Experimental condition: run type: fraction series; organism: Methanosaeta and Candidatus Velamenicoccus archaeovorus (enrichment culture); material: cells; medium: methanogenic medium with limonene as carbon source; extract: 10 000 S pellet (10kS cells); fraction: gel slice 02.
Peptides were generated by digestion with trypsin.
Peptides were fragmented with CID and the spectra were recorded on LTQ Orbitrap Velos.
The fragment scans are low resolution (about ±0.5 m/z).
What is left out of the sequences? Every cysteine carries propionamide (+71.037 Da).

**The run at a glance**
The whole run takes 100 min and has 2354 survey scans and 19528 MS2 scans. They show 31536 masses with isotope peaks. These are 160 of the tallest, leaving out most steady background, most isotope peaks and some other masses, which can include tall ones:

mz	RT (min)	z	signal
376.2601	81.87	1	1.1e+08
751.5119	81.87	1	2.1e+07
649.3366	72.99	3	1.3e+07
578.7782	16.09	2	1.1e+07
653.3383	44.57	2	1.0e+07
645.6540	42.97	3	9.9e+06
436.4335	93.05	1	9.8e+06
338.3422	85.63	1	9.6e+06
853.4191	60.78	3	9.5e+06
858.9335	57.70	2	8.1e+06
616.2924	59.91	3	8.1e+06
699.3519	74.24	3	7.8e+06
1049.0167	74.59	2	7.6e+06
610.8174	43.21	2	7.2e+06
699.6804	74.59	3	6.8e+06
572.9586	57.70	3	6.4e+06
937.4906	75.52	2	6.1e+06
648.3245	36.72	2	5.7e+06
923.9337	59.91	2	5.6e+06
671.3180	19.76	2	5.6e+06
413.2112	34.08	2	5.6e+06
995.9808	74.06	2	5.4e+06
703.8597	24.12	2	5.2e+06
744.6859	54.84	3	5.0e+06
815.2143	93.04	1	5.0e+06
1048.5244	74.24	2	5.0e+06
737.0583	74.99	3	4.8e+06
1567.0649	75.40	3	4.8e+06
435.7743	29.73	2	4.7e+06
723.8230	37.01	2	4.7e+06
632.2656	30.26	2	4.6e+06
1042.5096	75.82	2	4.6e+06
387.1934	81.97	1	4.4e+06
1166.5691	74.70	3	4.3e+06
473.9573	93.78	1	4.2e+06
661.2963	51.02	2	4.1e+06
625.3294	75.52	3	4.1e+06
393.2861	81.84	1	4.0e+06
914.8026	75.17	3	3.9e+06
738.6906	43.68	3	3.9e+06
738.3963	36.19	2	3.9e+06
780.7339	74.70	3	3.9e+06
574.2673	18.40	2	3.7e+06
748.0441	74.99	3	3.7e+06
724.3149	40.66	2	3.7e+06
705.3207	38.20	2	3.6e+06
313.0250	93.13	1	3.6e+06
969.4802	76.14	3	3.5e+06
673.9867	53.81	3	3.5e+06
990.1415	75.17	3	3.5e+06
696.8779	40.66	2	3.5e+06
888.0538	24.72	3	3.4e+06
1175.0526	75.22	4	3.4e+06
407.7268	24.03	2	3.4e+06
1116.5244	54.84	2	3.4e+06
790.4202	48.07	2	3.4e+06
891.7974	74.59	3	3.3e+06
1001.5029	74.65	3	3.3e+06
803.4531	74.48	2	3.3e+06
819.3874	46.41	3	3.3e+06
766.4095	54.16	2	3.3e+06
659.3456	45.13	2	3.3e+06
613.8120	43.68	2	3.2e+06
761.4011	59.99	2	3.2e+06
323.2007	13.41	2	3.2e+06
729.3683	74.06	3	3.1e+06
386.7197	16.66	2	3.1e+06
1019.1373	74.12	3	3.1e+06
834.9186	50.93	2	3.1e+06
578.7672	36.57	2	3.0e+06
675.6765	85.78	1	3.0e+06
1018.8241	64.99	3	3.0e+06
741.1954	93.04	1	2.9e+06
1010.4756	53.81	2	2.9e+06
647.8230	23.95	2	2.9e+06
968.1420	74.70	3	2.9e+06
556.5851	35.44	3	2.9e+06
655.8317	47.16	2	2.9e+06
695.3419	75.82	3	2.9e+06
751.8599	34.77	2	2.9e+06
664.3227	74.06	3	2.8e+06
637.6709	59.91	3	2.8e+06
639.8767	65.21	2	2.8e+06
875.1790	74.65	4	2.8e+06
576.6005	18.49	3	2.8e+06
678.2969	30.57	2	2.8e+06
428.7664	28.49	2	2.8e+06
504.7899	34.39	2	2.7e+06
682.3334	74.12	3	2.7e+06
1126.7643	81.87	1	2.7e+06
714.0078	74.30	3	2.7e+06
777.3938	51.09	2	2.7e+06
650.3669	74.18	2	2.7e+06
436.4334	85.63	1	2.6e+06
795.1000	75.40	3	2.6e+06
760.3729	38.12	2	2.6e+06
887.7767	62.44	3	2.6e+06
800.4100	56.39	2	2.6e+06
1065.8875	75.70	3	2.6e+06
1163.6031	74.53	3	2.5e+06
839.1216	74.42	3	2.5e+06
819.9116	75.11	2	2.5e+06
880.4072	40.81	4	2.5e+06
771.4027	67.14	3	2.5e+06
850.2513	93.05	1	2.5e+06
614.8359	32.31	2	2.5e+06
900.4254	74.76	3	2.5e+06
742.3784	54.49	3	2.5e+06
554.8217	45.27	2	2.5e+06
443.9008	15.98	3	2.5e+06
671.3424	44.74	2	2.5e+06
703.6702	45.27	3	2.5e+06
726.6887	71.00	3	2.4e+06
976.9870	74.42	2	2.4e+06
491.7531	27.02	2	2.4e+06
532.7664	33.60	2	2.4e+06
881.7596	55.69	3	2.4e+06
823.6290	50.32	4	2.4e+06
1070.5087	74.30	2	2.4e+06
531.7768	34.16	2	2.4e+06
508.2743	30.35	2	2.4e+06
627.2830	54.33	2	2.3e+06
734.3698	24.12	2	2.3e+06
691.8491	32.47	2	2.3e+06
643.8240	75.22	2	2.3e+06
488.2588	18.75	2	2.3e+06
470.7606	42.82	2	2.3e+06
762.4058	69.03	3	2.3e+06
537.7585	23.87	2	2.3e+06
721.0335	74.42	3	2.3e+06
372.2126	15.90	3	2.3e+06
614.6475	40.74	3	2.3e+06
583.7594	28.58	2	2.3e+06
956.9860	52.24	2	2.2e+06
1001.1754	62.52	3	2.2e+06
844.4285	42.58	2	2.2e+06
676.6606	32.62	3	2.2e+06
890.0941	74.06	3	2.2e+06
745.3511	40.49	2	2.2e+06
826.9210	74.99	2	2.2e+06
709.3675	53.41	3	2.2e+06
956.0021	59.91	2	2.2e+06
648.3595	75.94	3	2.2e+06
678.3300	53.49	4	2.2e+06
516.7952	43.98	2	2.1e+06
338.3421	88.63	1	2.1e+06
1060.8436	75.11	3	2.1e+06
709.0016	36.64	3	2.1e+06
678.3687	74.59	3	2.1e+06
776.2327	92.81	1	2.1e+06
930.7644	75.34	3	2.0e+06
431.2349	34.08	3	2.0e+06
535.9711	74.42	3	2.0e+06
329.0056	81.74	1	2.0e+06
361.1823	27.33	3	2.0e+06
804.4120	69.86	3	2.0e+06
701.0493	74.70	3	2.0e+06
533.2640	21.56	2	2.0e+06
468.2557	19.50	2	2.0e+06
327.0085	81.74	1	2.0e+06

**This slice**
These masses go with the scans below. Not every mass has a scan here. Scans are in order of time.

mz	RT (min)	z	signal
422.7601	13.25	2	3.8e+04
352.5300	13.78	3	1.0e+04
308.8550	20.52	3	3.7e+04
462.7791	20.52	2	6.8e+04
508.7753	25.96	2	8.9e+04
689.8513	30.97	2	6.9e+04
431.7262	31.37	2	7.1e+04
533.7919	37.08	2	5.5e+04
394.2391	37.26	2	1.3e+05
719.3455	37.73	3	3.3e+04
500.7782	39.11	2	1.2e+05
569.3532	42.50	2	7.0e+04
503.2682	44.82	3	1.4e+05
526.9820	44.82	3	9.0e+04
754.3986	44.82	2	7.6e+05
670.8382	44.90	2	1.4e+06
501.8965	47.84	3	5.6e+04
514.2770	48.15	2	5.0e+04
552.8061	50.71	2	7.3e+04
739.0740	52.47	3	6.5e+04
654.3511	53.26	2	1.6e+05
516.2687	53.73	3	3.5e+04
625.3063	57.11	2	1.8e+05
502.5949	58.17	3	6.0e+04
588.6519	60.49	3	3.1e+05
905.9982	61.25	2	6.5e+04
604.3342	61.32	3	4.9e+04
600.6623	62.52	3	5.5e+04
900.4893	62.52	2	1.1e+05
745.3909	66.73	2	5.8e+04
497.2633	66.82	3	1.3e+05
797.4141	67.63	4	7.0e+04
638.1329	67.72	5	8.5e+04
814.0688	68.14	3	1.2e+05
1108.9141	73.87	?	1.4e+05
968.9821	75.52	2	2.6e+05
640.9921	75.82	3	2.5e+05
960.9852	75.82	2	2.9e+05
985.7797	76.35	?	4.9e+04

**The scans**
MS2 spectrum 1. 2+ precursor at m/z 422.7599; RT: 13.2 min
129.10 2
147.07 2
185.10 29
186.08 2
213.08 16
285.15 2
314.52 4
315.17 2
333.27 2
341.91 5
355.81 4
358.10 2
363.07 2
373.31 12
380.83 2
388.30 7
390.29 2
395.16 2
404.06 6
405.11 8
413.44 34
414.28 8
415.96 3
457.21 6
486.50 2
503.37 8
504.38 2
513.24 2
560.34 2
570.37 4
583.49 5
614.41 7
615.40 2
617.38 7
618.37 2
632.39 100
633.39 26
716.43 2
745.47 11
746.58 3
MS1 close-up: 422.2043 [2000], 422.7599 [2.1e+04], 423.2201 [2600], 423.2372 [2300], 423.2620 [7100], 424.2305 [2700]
Sequence: VIEDIKK
Probability: 65%
Alternatives: VLEDIKK [30%]
Peak identities under the best match:
129.10  y1-H2O+
147.07  y1+
185.10  a2+
213.08  b2+
373.31  y6++
388.30  y3+
413.44  p-H2O++
457.21  b4+
503.37  y4+
504.38  y4+ 13C
570.37  b5+
614.41  y5-H2O+
632.39  y5+
633.39  y5+ 13C
745.47  y6+
746.58  y6+ 13C

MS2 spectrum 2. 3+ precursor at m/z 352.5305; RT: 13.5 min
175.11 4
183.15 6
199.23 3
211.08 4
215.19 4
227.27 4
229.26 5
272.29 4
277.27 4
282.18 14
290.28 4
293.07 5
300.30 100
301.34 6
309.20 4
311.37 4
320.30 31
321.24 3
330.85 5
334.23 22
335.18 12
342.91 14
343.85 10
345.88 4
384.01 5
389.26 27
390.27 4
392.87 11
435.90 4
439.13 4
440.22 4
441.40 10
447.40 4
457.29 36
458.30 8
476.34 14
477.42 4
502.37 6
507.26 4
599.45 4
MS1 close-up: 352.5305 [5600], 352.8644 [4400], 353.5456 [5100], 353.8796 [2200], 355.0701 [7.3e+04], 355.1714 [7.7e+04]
Sequence: YRHPLVDR
Probability: 99%
Peak identities:
175.11  y1+
290.28  y2+
300.30  y5++
320.30  b2+
334.23  b5++
389.26  y3+
390.27  y3+ 13C
441.40  b7++
457.29  b3+
458.30  b3+ 13C
502.37  y4+
599.45  y5+

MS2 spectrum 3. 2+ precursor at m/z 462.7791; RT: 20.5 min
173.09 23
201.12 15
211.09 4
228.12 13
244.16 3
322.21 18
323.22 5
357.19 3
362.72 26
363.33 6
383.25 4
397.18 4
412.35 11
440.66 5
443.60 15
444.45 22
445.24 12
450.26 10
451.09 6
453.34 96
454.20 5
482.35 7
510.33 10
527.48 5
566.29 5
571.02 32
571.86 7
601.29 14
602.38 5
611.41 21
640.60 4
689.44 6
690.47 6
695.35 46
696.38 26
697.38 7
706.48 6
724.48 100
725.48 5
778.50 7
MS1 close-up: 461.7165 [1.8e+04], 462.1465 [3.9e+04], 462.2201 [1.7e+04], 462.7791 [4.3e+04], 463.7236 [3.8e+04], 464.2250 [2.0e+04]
Sequence: TVIEVVHK
Probability: 99%
Peak identities:
173.09  a2+
201.12  b2+
362.72  y6++
383.25  y3+
412.35  y7++
453.34  p-H2O++
482.35  y4+
611.41  y5+
706.48  y6-H2O+
724.48  y6+
725.48  y6+ 13C
778.50  b7+

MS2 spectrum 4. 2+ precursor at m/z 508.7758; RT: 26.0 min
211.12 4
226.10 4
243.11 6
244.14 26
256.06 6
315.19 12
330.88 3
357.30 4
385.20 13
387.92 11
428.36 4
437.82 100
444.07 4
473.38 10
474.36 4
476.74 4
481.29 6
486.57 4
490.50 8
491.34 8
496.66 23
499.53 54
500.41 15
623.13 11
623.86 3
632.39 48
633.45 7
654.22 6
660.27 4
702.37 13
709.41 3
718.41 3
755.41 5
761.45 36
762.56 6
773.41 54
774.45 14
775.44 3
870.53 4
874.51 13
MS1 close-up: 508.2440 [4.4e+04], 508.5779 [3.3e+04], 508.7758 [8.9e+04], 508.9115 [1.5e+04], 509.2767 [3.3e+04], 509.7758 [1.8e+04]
Sequence: AALEGM[Oxidation]LAPK
Probability: 99%
Peak identities:
226.10  y2-H2O+
244.14  y2+
256.06  b3+
315.19  y3+
357.30  a4+
385.20  b4+
428.36  y4+
437.82  y8++
473.38  y9++
499.53  p-H2O++
632.39  y6+
633.45  y6+ 13C
702.37  b7+
755.41  b8-H2O+
761.45  y7+
762.56  y7+ 13C
773.41  b8+
774.45  b8+ 13C
870.53  b9+
874.51  y8+

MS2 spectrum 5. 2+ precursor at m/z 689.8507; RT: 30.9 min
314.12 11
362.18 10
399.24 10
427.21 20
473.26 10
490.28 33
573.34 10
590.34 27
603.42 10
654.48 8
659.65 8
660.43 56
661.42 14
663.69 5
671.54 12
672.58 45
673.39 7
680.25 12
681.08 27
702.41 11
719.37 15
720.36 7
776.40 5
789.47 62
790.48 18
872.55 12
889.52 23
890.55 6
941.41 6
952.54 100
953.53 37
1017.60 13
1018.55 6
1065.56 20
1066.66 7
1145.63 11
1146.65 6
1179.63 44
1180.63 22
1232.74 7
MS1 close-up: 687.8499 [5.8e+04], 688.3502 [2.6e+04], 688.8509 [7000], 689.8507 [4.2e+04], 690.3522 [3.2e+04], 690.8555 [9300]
Sequence: AQNLYEGIQQSK
Probability: 99%
Peak identities:
314.12  b3+
362.18  y3+
399.24  a4+
427.21  b4+
473.26  y4-NH3+
490.28  y4+
573.34  b5-NH3+
590.34  b5+
603.42  y5+
654.48  y11++
660.43  y6+
661.42  y6+ 13C
681.08  p-H2O++
702.41  b6-NH3+
719.37  b6+
720.36  b6+ 13C
776.40  b7+
789.47  y7+
790.48  y7+ 13C
872.55  b8-NH3+
889.52  b8+
890.55  b8+ 13C
952.54  y8+
953.53  y8+ 13C
1017.60  b9+
1018.55  b9+ 13C
1065.56  y9+
1066.66  y9+ 13C
1145.63  b10+
1146.65  b10+ 13C
1179.63  y10+
1180.63  y10+ 13C
1232.74  b11+

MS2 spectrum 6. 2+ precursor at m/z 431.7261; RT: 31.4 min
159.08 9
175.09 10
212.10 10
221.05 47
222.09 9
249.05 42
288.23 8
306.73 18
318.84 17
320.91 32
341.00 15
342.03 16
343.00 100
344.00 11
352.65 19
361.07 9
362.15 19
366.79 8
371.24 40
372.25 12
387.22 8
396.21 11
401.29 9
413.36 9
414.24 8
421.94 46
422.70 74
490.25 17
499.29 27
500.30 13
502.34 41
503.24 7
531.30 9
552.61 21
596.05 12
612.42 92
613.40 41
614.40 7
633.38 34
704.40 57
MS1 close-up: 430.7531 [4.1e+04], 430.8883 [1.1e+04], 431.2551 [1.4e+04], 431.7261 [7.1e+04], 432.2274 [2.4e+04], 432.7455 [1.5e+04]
Sequence: ASAMDVIR
Probability: 99%
Peak identities:
159.08  b2+
175.09  y1+
212.10  b3-H2O+
288.23  y2+
352.65  y6++
361.07  b4+
387.22  y3+
396.21  y7++
422.70  p-H2O++
502.34  y4+
503.24  y4+ 13C
633.38  y5+
704.40  y6+

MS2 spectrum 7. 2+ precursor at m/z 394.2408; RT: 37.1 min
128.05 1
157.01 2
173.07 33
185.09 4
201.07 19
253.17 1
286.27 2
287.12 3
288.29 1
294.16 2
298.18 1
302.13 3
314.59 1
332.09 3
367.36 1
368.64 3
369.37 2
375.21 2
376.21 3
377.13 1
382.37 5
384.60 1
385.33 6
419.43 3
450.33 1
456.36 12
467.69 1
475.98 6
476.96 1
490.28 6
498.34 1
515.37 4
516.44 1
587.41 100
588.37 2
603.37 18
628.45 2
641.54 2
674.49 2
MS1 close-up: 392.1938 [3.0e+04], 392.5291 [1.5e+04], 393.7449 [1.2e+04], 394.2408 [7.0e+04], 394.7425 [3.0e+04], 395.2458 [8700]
Sequence: SIMPLVK
Probability: 75%
Alternatives: anything else [25%]
Peak identities:
173.07  a2+
201.07  b2+
332.09  b3+
385.33  p-H2O++
456.36  y4+
587.41  y5+
588.37  y5+ 13C

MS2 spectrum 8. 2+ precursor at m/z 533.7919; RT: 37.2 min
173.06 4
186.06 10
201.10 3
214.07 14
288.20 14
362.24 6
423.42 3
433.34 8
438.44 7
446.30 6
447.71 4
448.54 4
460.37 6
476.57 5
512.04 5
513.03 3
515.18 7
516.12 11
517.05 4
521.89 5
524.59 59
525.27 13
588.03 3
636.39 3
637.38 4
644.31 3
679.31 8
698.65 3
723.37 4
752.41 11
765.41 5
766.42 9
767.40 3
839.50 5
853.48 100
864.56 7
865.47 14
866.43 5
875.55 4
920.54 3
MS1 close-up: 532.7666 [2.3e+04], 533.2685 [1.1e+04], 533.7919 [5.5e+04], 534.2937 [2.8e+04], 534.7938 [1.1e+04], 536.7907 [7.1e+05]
Sequence: NVTSELYLK
Probability: 98%
Peak identities:
186.06  a2+
214.07  b2+
423.42  y3+
524.59  p-H2O++
644.31  b6+
752.41  y6+
853.48  y7+
920.54  b8+

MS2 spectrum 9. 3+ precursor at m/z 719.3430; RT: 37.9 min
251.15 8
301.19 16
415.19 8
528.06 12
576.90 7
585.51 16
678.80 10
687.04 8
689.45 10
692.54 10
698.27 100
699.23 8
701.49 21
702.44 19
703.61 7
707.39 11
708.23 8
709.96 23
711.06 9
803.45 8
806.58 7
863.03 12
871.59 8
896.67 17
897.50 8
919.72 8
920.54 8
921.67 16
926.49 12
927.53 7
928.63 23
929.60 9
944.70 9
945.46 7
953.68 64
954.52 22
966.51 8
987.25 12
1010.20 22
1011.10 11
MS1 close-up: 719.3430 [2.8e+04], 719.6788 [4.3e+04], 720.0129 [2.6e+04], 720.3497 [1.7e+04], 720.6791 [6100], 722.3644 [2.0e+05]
Sequence: HLNWSM[Oxidation]SDDKGNNLLNPGK
Probability: 99%
Peak identities:
251.15  b2+
301.19  y3+
415.19  y4+
528.06  y10++ or y5+
585.51  y11++
701.49  b12++
803.45  y15++
871.59  b15++
896.67  y16++
926.49  y9+
927.53  y9+ 13C
928.63  b16++
953.68  y17++
987.25  b8+
1010.20  y18++

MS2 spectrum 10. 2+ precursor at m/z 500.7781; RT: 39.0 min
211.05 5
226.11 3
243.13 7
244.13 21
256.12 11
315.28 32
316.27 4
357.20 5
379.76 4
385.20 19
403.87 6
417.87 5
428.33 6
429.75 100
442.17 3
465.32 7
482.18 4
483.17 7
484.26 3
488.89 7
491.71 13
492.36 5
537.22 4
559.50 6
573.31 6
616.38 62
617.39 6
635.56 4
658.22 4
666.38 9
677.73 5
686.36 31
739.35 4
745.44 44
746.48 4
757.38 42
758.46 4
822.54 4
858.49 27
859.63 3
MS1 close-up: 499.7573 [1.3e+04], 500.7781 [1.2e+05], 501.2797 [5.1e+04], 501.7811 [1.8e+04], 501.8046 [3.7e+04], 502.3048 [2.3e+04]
Compared with scan 4, this peptide measures about 16.00 Da lighter. Shared peaks include scan 4's b3+, b4+, y2+, y3+ and y4+. Moved by the same mass: that scan's b7+ to 686.36, b8+ to 757.38, y6+ to 616.38, y7+ to 745.44, y8+ to 858.49.
Sequence: AALEGMLAPK
Probability: 99%
Peak identities:
226.11  y2-H2O+
244.13  y2+
256.12  b3+
315.28  y3+
357.20  a4+
385.20  b4+
428.33  y4+
429.75  y8++
442.17  b5+
465.32  y9++
491.71  p-H2O++
573.31  b6+
616.38  y6+
617.39  y6+ 13C
686.36  b7+
739.35  b8-H2O+
745.44  y7+
746.48  y7+ 13C
757.38  b8+
758.46  b8+ 13C
858.49  y8+
859.63  y8+ 13C

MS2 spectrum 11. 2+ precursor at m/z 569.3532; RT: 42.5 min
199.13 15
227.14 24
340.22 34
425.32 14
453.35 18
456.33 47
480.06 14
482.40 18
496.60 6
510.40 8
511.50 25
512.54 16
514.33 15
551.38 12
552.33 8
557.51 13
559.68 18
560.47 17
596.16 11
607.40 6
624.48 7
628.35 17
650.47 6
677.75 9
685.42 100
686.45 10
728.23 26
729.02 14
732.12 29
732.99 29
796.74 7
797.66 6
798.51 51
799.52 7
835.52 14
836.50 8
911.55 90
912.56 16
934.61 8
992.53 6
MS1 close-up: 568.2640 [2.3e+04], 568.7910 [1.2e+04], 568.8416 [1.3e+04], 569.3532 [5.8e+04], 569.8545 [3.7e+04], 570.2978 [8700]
Sequence: IILIGNPNVGK
Probability: 99%
Peak identities:
199.13  a2+
227.14  b2+
340.22  b3+
425.32  a4+
453.35  b4+
456.33  y9++
482.40  a5+
510.40  b5+
514.33  y5+
607.40  b6-NH3+
624.48  b6+
628.35  y6+
685.42  y7+
686.45  y7+ 13C
798.51  y8+
799.52  y8+ 13C
835.52  b8+
836.50  b8+ 13C
911.55  y9+
912.56  y9+ 13C
934.61  b9+

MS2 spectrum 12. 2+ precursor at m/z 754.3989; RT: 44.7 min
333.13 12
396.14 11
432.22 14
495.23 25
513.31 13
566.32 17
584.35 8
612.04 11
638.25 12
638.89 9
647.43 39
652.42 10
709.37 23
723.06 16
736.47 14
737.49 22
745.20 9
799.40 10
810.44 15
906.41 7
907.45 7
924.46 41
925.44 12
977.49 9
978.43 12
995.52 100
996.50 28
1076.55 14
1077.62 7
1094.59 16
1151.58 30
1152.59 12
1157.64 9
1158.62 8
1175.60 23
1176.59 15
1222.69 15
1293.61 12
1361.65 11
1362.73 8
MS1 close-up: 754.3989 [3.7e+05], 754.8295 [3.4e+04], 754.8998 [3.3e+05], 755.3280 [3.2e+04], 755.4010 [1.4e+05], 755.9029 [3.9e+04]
Sequence: TIAAGVANTGGYVWK
Probability: 99%
Peak identities:
333.13  y2+
396.14  b5-H2O+
432.22  y3+
495.23  b6-H2O+
513.31  b6+
566.32  b7-H2O+
584.35  b7+
612.04  y12++
647.43  y13++
652.42  y5+
709.37  y6+
745.20  p-H2O++
799.40  b9+
810.44  y7+
906.41  y8-H2O+
907.45  y8-NH3+
924.46  y8+
925.44  y8+ 13C
977.49  y9-H2O+
978.43  y9-NH3+
995.52  y9+
996.50  y9+ 13C
1076.55  b12+
1094.59  y10+
1151.58  y11+
1152.59  y11+ 13C
1157.64  b13-H2O+
1175.60  b13+
1176.59  b13+ 13C
1222.69  y12+
1293.61  y13+
1361.65  b14+
1362.73  b14+ 13C

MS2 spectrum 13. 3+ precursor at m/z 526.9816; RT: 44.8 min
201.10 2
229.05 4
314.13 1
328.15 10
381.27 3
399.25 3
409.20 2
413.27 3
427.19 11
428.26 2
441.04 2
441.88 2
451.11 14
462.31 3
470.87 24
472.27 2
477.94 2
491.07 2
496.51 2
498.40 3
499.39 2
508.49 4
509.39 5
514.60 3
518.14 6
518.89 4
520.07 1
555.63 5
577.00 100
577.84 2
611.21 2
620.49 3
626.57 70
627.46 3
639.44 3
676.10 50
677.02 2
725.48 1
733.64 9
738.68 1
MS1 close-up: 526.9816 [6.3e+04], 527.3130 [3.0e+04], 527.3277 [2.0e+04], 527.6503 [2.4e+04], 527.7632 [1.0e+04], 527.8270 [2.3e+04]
Sequence: LDVVVIPTNRPLSR
Probability: 90%
Peak identities:
229.05  b2+
328.15  b3+
399.25  a4+
409.20  b4-H2O+
427.19  b4+
428.26  b4+ 13C
451.11  y12+++
470.87  y8++
577.00  y10++
626.57  y11++
639.44  b6+
676.10  y12++
733.64  y13++

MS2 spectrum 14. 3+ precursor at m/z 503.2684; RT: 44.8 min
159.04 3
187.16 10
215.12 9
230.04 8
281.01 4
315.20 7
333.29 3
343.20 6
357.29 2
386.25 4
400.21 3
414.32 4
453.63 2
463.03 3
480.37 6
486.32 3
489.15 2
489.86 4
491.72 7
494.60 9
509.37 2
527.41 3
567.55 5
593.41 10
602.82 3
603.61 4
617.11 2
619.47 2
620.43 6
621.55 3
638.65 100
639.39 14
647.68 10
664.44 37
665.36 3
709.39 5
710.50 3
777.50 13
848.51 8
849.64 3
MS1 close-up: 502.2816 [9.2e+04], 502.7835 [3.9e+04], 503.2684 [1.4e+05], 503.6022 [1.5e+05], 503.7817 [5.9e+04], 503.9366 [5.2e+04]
The same neutral mass as scan 12, in a different charge state and at about the same time. Recurring here: that scan's y2+, y6+ and y13++.
Sequence: TIAAGVANTGGYVWK
Probability: 90%
Peak identities:
159.04  imm W
187.16  a2+
215.12  b2+
315.20  y2-H2O+
333.29  y2+
357.29  b4+
400.21  b9++
463.03  y8++
638.65  y13-H2O++
647.68  y13++
709.39  y6+
710.50  y6+ 13C

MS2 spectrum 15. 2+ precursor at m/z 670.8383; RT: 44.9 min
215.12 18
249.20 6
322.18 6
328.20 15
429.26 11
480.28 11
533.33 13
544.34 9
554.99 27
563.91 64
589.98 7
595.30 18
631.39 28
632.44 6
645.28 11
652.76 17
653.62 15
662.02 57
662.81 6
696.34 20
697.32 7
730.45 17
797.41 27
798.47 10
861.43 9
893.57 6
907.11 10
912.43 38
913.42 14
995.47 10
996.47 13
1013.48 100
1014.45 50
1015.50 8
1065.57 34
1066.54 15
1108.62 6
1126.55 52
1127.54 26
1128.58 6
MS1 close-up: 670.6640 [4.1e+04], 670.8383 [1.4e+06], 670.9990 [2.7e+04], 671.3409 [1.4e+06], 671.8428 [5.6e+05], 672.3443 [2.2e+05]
Sequence: TLITDTTDGTFR
Probability: 99%
Peak identities:
215.12  b2+
322.18  y2+
328.20  b3+
429.26  b4+
480.28  y4+
544.34  b5+
554.99  y10-H2O++
563.91  y10++
595.30  y5+
645.28  b6+
662.02  p-H2O++
696.34  y6+
697.32  y6+ 13C
797.41  y7+
798.47  y7+ 13C
861.43  b8+
912.43  y8+
913.42  y8+ 13C
995.47  y9-H2O+
996.47  y9-NH3+
1013.48  y9+
1014.45  y9+ 13C
1108.62  y10-H2O+
1126.55  y10+
1127.54  y10+ 13C

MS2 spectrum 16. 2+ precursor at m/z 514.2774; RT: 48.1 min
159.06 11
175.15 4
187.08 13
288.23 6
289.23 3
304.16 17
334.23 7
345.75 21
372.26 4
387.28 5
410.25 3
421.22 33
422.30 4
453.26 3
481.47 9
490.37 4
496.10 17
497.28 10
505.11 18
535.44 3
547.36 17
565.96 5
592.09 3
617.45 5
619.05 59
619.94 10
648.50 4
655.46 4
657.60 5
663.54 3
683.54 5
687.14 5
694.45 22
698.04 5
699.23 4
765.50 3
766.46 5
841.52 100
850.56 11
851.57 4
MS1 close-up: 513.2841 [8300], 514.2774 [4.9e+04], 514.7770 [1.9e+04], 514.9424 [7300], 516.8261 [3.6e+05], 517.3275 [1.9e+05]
Sequence: SVFFGTLEK
Probability: 70%
Alternatives: anything else [30%]
Peak identities:
159.06  a2+
187.08  b2+
334.23  b3+
372.26  y3-NH3+
421.22  y7++
453.26  a4+
481.47  b4+
490.37  y4+
505.11  p-H2O++
547.36  y5+
694.45  y6+
841.52  y7+

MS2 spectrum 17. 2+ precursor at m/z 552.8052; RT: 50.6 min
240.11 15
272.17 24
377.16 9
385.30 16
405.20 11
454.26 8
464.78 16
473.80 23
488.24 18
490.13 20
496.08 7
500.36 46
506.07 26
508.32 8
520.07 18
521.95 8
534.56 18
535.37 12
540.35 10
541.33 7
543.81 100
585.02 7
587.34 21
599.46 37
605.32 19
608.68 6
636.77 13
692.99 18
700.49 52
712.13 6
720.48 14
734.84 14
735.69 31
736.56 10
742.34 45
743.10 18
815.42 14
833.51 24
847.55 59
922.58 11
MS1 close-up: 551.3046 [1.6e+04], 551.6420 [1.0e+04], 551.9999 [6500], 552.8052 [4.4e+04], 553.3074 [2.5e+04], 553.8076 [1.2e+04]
Sequence: GTVFTVDLPR
Probability: 99%
Peak identities:
240.11  b3-H2O+
272.17  y2+
385.30  y3+
405.20  b4+
473.80  y8++
488.24  b5-H2O+
500.36  y4+
543.81  p-H2O++
587.34  b6-H2O+
599.46  y5+
605.32  b6+
700.49  y6+
720.48  b7+
815.42  b8-H2O+
833.51  b8+
847.55  y7+

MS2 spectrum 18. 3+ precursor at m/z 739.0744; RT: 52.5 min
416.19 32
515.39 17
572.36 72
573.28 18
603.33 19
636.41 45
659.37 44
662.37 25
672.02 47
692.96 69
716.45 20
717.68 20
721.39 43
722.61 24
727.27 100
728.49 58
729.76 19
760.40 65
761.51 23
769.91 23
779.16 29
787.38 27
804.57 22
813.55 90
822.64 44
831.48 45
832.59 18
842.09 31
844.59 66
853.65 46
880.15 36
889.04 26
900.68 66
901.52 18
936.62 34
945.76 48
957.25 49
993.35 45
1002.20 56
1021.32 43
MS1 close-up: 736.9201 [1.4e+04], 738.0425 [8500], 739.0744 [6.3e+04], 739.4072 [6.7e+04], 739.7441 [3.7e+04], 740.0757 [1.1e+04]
Sequence: VLILAPHPDDEAIATSGVIQR
Probability: 99%
Peak identities:
416.19  y3+
515.39  y4+
572.36  y5+
573.28  y5+ 13C
636.41  b12++
659.37  y6+
692.96  b13++
716.45  a7+
760.40  y7+
761.51  y7+ 13C
769.91  b15-H2O++
779.16  b15++
822.64  b16++
831.48  y8+
832.59  y8+ 13C
853.65  y16++
889.04  y17++
900.68  b18++
945.76  y18++
957.25  b19++
1002.20  y19++
1021.32  b20++

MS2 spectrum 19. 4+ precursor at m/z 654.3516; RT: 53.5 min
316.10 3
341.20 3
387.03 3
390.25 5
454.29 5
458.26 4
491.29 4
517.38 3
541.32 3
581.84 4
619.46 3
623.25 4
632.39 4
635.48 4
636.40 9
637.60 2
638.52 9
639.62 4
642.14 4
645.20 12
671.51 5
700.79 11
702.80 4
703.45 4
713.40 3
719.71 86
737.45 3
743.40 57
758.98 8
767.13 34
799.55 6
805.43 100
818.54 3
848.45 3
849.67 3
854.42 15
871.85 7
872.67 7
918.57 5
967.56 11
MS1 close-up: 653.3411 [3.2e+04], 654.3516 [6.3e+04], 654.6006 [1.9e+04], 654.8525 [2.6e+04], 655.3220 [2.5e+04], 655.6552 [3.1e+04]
Sequence: AEDAAGSRLPLQGTVLITVTDSDKR selected as M+1
Probability: 98%
Peak identities:
316.10  b3+
387.03  b4+
458.26  b5+
541.32  b11++
700.79  y19+++
702.80  y13++
719.71  y20+++
743.40  y21+++
767.13  y14++
805.43  y23+++
854.42  b9-NH3+

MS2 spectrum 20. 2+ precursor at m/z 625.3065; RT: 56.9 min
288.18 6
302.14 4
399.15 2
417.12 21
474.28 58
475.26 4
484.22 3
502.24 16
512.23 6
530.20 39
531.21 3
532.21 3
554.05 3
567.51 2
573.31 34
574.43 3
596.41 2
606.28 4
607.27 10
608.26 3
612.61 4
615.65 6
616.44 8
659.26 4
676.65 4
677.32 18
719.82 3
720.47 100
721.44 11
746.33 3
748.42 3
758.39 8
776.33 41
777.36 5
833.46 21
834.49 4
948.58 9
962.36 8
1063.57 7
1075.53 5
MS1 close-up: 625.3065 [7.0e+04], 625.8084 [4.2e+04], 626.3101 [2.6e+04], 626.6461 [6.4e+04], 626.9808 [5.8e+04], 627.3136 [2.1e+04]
Sequence: DADDIFVGEIR
Probability: 99%
Peak identities:
288.18  y2+
302.14  b3+
399.15  b4-H2O+
417.12  b4+
474.28  y4+
475.26  y4+ 13C
502.24  a5+
512.23  b5-H2O+
530.20  b5+
531.21  b5+ 13C
573.31  y5+
574.43  y5+ 13C
616.44  p-H2O++
659.26  b6-H2O+
677.32  b6+
720.47  y6+
721.44  y6+ 13C
748.42  a7+
758.39  b7-H2O+
776.33  b7+
777.36  b7+ 13C
833.46  y7+
834.49  y7+ 13C
948.58  y8+
962.36  b9+
1063.57  y9+
1075.53  b10+

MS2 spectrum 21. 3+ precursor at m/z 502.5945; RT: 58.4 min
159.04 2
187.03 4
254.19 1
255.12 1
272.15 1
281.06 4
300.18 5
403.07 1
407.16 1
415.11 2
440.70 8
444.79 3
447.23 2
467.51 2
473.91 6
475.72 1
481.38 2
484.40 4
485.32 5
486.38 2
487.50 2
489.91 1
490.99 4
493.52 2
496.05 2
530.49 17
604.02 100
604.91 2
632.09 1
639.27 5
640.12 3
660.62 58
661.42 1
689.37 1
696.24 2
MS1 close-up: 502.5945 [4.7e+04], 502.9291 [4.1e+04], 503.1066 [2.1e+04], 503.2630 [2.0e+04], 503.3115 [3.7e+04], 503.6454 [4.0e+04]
Sequence: DAIFIDKFM[Oxidation]VYK
Probability: 99%
Peak identities:
187.03  b2+
300.18  b3+
440.70  y10+++
447.23  b4+
473.91  y7++
530.49  y8++
604.02  y9++
660.62  y10++

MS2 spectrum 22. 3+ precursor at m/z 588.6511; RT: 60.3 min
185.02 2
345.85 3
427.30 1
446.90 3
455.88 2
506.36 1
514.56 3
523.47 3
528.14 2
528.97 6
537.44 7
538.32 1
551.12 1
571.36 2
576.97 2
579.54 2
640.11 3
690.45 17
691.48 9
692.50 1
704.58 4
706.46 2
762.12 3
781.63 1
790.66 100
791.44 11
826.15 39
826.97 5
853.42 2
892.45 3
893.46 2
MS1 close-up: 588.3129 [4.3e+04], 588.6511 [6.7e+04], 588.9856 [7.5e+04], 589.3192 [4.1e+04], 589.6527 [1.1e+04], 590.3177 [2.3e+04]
Sequence: ENRPLNWYPIFVSK selected as M+1
Probability: 60%
Alternatives: anything else [40%]
Peak identities:
345.85  y6++
446.90  b7-H2O++
537.44  b8++
576.97  b9-H2O++
690.45  y6+
691.48  y6+ 13C
892.45  b7-H2O+

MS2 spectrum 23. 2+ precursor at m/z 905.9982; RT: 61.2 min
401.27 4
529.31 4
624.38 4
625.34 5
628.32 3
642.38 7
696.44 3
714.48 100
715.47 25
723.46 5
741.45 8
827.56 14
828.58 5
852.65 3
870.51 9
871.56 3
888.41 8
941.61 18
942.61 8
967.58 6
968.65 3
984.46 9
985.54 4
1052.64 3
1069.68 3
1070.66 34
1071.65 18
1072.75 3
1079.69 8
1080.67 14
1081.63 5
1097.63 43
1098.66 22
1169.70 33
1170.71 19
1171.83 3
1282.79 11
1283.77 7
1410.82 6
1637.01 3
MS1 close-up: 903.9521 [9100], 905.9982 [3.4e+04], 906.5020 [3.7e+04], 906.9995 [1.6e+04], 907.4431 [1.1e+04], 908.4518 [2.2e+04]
Sequence: IGETQIVENIPTDIIR
Probability: 99%
Peak identities:
529.31  b5+
624.38  b6-H2O+
625.34  b6-NH3+
642.38  b6+
696.44  y6-H2O+
714.48  y6+
715.47  y6+ 13C
723.46  b7-H2O+
741.45  b7+
827.56  y7+
828.58  y7+ 13C
870.51  b8+
871.56  b8+ 13C
941.61  y8+
942.61  y8+ 13C
967.58  b9-NH3+
968.65  b9-NH3+ 13C
984.46  b9+
985.54  b9+ 13C
1052.64  y9-H2O+
1069.68  a10+
1070.66  y9+
1071.65  y9+ 13C
1079.69  b10-H2O+
1080.67  b10-NH3+
1081.63  b10-NH3+ 13C
1097.63  b10+
1098.66  b10+ 13C
1169.70  y10+
1170.71  y10+ 13C
1282.79  y11+
1283.77  y11+ 13C
1637.01  b15+

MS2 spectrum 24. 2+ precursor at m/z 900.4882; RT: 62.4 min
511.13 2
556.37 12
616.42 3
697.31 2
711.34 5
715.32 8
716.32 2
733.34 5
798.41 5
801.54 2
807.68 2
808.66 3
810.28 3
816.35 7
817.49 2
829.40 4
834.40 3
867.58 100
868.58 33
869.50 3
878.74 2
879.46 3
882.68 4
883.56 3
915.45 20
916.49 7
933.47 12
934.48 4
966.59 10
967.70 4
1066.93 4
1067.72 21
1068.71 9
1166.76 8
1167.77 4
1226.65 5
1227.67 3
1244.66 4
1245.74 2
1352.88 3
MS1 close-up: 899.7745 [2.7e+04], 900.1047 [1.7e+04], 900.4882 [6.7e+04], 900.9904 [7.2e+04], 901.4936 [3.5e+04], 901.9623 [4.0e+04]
Sequence: TATCWVTVPTIPLGAAK
Probability: 90%
Peak identities:
556.37  y6+
616.42  b5-H2O+
715.32  b6-H2O+
733.34  b6+
816.35  b7-H2O+
817.49  b7-H2O+ 13C
834.40  b7+
867.58  y9+
868.58  y9+ 13C
915.45  b8-H2O+
933.47  b8+
934.48  b8+ 13C
966.59  y10+
967.70  y10+ 13C
1067.72  y11+
1068.71  y11+ 13C
1166.76  y12+
1167.77  y12+ 13C
1226.65  b11-H2O+
1244.66  b11+
1245.74  b11+ 13C
1352.88  y13+

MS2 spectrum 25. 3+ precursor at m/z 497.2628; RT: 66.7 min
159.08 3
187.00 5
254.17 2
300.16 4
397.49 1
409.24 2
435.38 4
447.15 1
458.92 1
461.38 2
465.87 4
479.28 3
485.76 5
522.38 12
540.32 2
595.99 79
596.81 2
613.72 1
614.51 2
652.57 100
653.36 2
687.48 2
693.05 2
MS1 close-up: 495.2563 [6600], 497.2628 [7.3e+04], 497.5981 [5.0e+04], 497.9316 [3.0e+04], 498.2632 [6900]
Relative to scan 21, the neutral mass is about 16.00 Da lighter. Recurring here: scan 21's b2+ and b3+. Moved by the same mass, divided by the ion's charge: that scan's y7++ to 465.87, y8++ to 522.38, y9++ to 595.99, y10++ to 652.57, y10+++ to 435.38.
Sequence: DAIFIDKFMVYK
Probability: 99%
Peak identities:
159.08  a2+
187.00  b2+
300.16  b3+
409.24  y3+
435.38  y10+++
465.87  y7++
522.38  y8++
540.32  y4+
595.99  y9++
652.57  y10++
687.48  y5+

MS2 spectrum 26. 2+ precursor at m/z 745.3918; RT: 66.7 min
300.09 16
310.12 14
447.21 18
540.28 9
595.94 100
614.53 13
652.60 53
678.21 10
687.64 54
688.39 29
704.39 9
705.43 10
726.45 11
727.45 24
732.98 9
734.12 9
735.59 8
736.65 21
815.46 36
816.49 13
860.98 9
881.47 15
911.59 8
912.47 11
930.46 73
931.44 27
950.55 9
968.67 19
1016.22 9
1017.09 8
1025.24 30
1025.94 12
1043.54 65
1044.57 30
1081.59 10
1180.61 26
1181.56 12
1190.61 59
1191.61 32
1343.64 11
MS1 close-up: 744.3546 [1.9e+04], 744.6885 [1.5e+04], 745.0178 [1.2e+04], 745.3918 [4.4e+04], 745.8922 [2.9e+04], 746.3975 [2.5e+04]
The same neutral mass as scan 25, in a different charge state and at about the same time. Shared peaks include scan 25's b3+, y4+, y9++ and y10++.
Sequence: DAIFIDKFMVYK
Probability: 99%
Peak identities:
300.09  b3+
310.12  y2+
447.21  b4+
540.28  y4+
595.94  y9++
652.60  y10++
736.65  p-H2O++
815.46  y6+
816.49  y6+ 13C
912.47  y7-H2O+
930.46  y7+
931.44  y7+ 13C
950.55  b8+
1043.54  y8+
1044.57  y8+ 13C
1081.59  b9+
1180.61  b10+
1181.56  b10+ 13C
1190.61  y9+
1191.61  y9+ 13C
1343.64  b11+

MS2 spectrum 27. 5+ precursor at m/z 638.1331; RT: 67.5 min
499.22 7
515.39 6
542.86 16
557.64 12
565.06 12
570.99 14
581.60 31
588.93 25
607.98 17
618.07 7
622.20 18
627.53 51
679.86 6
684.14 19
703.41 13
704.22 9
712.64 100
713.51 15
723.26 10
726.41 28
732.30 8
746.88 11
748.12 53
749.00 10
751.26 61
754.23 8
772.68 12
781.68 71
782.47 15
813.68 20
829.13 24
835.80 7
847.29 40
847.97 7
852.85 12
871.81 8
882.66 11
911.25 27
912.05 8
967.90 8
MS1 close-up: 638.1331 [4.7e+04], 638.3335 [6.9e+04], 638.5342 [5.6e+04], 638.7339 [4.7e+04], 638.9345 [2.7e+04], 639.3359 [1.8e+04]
Sequence: GEVWHIEATKPITVMAGLINHGEASEQIR
Probability: 90%
Peak identities:
499.22  y14+++
542.86  y15+++
570.99  y10++
588.93  b16+++
627.53  y11++
684.14  y12++
703.41  y6+
712.64  y13++
748.12  y14++
781.68  b14++
813.68  y15++
847.29  b15++
882.66  b16++
911.25  b17++

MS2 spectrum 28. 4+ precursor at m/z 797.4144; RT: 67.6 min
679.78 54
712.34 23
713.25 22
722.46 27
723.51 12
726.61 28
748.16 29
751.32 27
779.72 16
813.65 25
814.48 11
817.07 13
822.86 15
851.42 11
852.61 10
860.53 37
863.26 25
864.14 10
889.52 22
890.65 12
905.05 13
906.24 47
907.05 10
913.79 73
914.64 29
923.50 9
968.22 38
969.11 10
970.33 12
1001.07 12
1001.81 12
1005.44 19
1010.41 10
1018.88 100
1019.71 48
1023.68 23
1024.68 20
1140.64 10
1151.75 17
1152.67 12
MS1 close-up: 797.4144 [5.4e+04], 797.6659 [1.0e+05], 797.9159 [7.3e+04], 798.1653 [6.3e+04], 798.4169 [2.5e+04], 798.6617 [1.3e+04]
Sequence: GEVWHIEATKPITVMAGLINHGEASEQIR
Probability: 99%
Peak identities:
679.78  y19+++
722.46  b6+
723.51  b6+ 13C
748.16  y14++
813.65  y15++
851.42  b7+
860.53  y24+++
863.26  y16++
889.52  y8+
890.65  y8+ 13C
906.24  y25+++
913.79  y17++
970.33  y18++
1018.88  y19++
1023.68  b9+
1140.64  y10+
1151.75  b10+
1152.67  b10+ 13C

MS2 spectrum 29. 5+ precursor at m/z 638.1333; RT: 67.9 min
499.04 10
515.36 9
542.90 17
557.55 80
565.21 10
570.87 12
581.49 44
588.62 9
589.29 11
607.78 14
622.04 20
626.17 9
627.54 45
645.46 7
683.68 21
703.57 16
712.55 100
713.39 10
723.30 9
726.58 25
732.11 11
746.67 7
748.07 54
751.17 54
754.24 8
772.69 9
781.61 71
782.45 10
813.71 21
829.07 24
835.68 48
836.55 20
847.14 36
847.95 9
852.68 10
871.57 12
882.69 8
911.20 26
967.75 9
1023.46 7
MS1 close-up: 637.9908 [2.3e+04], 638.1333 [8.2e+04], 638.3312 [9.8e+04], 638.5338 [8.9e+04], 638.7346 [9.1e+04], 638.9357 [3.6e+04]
The same precursor as scan 27 and at about the same time. The peaks in common include scan 27's y6+, y10++, y11++, y13++, y14++, y14+++, y15++ and y15+++.
Sequence: GEVWHIEATKPITVMAGLINHGEASEQIR
Probability: 90%
Peak identities:
499.04  y14+++
542.90  y15+++
565.21  b15+++
570.87  y10++
627.54  y11++
645.46  b18+++
703.57  y6+
712.55  y13++
732.11  b13++
748.07  y14++
781.61  b14++
813.71  y15++
829.07  b23+++
847.14  b15++
852.68  b24+++
882.69  b16++
911.20  b17++
967.75  b18++
1023.46  b9+

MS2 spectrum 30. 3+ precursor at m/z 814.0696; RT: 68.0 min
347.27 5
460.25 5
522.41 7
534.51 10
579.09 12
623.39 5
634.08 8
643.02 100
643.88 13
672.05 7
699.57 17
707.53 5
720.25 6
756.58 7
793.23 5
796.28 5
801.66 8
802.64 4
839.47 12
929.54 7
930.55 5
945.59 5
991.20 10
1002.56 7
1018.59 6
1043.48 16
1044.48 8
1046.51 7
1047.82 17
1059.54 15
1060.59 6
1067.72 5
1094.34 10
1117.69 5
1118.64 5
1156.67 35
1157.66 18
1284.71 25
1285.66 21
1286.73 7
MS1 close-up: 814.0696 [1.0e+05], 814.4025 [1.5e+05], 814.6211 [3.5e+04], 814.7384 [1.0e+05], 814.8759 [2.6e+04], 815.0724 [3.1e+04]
Sequence: AFAHEFILNLPQGYDTYIGDR
Probability: 90%
Peak identities:
347.27  y3+
460.25  y4+
522.41  b9++
579.09  b10++
623.39  y5+
634.08  y11-H2O++
643.02  y11++
699.57  y12++
756.58  y13++
801.66  b14++
839.47  y7+
929.54  b8+
930.55  b8+ 13C
991.20  b17++
1002.56  y8+
1043.48  b9+
1044.48  b9+ 13C
1047.82  b18++
1059.54  y9+
1060.59  y9+ 13C
1156.67  b10+
1157.66  b10+ 13C
1284.71  y11+
1285.66  y11+ 13C

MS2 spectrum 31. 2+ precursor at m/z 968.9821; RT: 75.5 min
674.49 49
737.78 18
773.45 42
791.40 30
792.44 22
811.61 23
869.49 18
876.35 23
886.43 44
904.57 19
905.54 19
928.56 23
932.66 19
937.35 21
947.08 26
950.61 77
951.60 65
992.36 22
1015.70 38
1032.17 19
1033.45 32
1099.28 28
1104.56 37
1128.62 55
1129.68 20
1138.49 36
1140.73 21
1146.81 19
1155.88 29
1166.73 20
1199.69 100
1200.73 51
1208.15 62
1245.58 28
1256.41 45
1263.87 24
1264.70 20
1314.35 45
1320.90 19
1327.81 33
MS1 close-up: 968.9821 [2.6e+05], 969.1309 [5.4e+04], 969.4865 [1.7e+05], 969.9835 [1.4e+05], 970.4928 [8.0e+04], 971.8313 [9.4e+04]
Sequence: ESVFM[Oxidation]QALELVVDDPTK
Probability: 99%
Peak identities:
674.49  y6+
773.45  y7+
791.40  b7-H2O+
811.61  y14++
869.49  y8-NH3+
886.43  y8+
904.57  b8-H2O+ or y16++
905.54  b8-NH3+
1015.70  y9+
1128.62  y10+
1129.68  y10+ 13C
1199.69  y11+
1200.73  y11+ 13C
1245.58  b11-H2O+
1263.87  b11+
1264.70  b11+ 13C
1327.81  y12+

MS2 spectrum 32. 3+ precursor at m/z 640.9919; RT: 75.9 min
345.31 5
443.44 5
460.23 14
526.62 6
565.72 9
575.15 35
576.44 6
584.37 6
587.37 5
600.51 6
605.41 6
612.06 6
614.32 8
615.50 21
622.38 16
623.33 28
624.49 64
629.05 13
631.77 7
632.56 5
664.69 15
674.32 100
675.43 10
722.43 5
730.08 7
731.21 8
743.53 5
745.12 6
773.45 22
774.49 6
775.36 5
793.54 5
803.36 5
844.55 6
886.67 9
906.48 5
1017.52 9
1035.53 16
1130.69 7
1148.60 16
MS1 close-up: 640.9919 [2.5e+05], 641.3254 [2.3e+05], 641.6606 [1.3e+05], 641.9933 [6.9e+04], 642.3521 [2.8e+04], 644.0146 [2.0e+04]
Compared with scan 31, this peptide measures about 16.00 Da lighter. Shared peaks include scan 31's y6+, y7+ and y8+. Moved by the same mass, divided by the ion's charge: scan 31's y14++ to 803.36.
Sequence: ESVFMQALELVVDDPTK
Probability: 99%
Peak identities:
345.31  y3+
460.23  y4+
565.72  b10-H2O++
575.15  b10++ or y5+
600.51  y11++
615.50  b11-H2O++
624.49  b11++
664.69  y12++
674.32  y6+
675.43  y6+ 13C
730.08  y13++
773.45  y7+
774.49  y7+ 13C
793.54  b7+
803.36  y14++
886.67  y8+
906.48  b8+
1017.52  b9-H2O+
1035.53  b9+
1148.60  b10+

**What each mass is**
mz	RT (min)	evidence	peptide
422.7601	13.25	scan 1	VIEDIKK (I or L uncertain)
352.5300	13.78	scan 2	YRHPLVDR
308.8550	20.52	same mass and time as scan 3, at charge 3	TVIEVVHK
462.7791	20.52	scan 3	TVIEVVHK
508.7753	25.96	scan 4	AALEGM[Oxidation]LAPK
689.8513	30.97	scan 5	AQNLYEGIQQSK
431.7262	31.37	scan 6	ASAMDVIR
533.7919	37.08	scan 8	NVTSELYLK
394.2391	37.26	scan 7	SIMPLVK (uncertain)
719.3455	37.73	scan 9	HLNWSM[Oxidation]SDDKGNNLLNPGK
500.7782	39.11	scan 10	AALEGMLAPK
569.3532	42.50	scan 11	IILIGNPNVGK
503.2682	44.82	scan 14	TIAAGVANTGGYVWK
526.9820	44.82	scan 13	LDVVVIPTNRPLSR
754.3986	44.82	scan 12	TIAAGVANTGGYVWK
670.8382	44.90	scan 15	TLITDTTDGTFR
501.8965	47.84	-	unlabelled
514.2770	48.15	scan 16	SVFFGTLEK (uncertain)
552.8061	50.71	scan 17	GTVFTVDLPR
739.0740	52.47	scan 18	VLILAPHPDDEAIATSGVIQR
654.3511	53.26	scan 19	AEDAAGSRLPLQGTVLITVTDSDKR selected as M+1
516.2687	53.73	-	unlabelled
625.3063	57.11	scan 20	DADDIFVGEIR
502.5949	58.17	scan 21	DAIFIDKFM[Oxidation]VYK
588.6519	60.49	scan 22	ENRPLNWYPIFVSK selected as M+1 (uncertain)
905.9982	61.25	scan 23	IGETQIVENIPTDIIR
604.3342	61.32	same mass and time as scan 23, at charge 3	IGETQIVENIPTDIIR
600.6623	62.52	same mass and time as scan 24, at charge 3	TATCWVTVPTIPLGAAK
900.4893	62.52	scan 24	TATCWVTVPTIPLGAAK
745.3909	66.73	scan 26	DAIFIDKFMVYK
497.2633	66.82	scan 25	DAIFIDKFMVYK
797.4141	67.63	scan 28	GEVWHIEATKPITVMAGLINHGEASEQIR
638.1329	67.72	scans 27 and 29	GEVWHIEATKPITVMAGLINHGEASEQIR
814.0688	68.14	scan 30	AFAHEFILNLPQGYDTYIGDR
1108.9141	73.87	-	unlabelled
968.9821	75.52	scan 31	ESVFM[Oxidation]QALELVVDDPTK
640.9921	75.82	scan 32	ESVFMQALELVVDDPTK
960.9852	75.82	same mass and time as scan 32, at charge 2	ESVFMQALELVVDDPTK
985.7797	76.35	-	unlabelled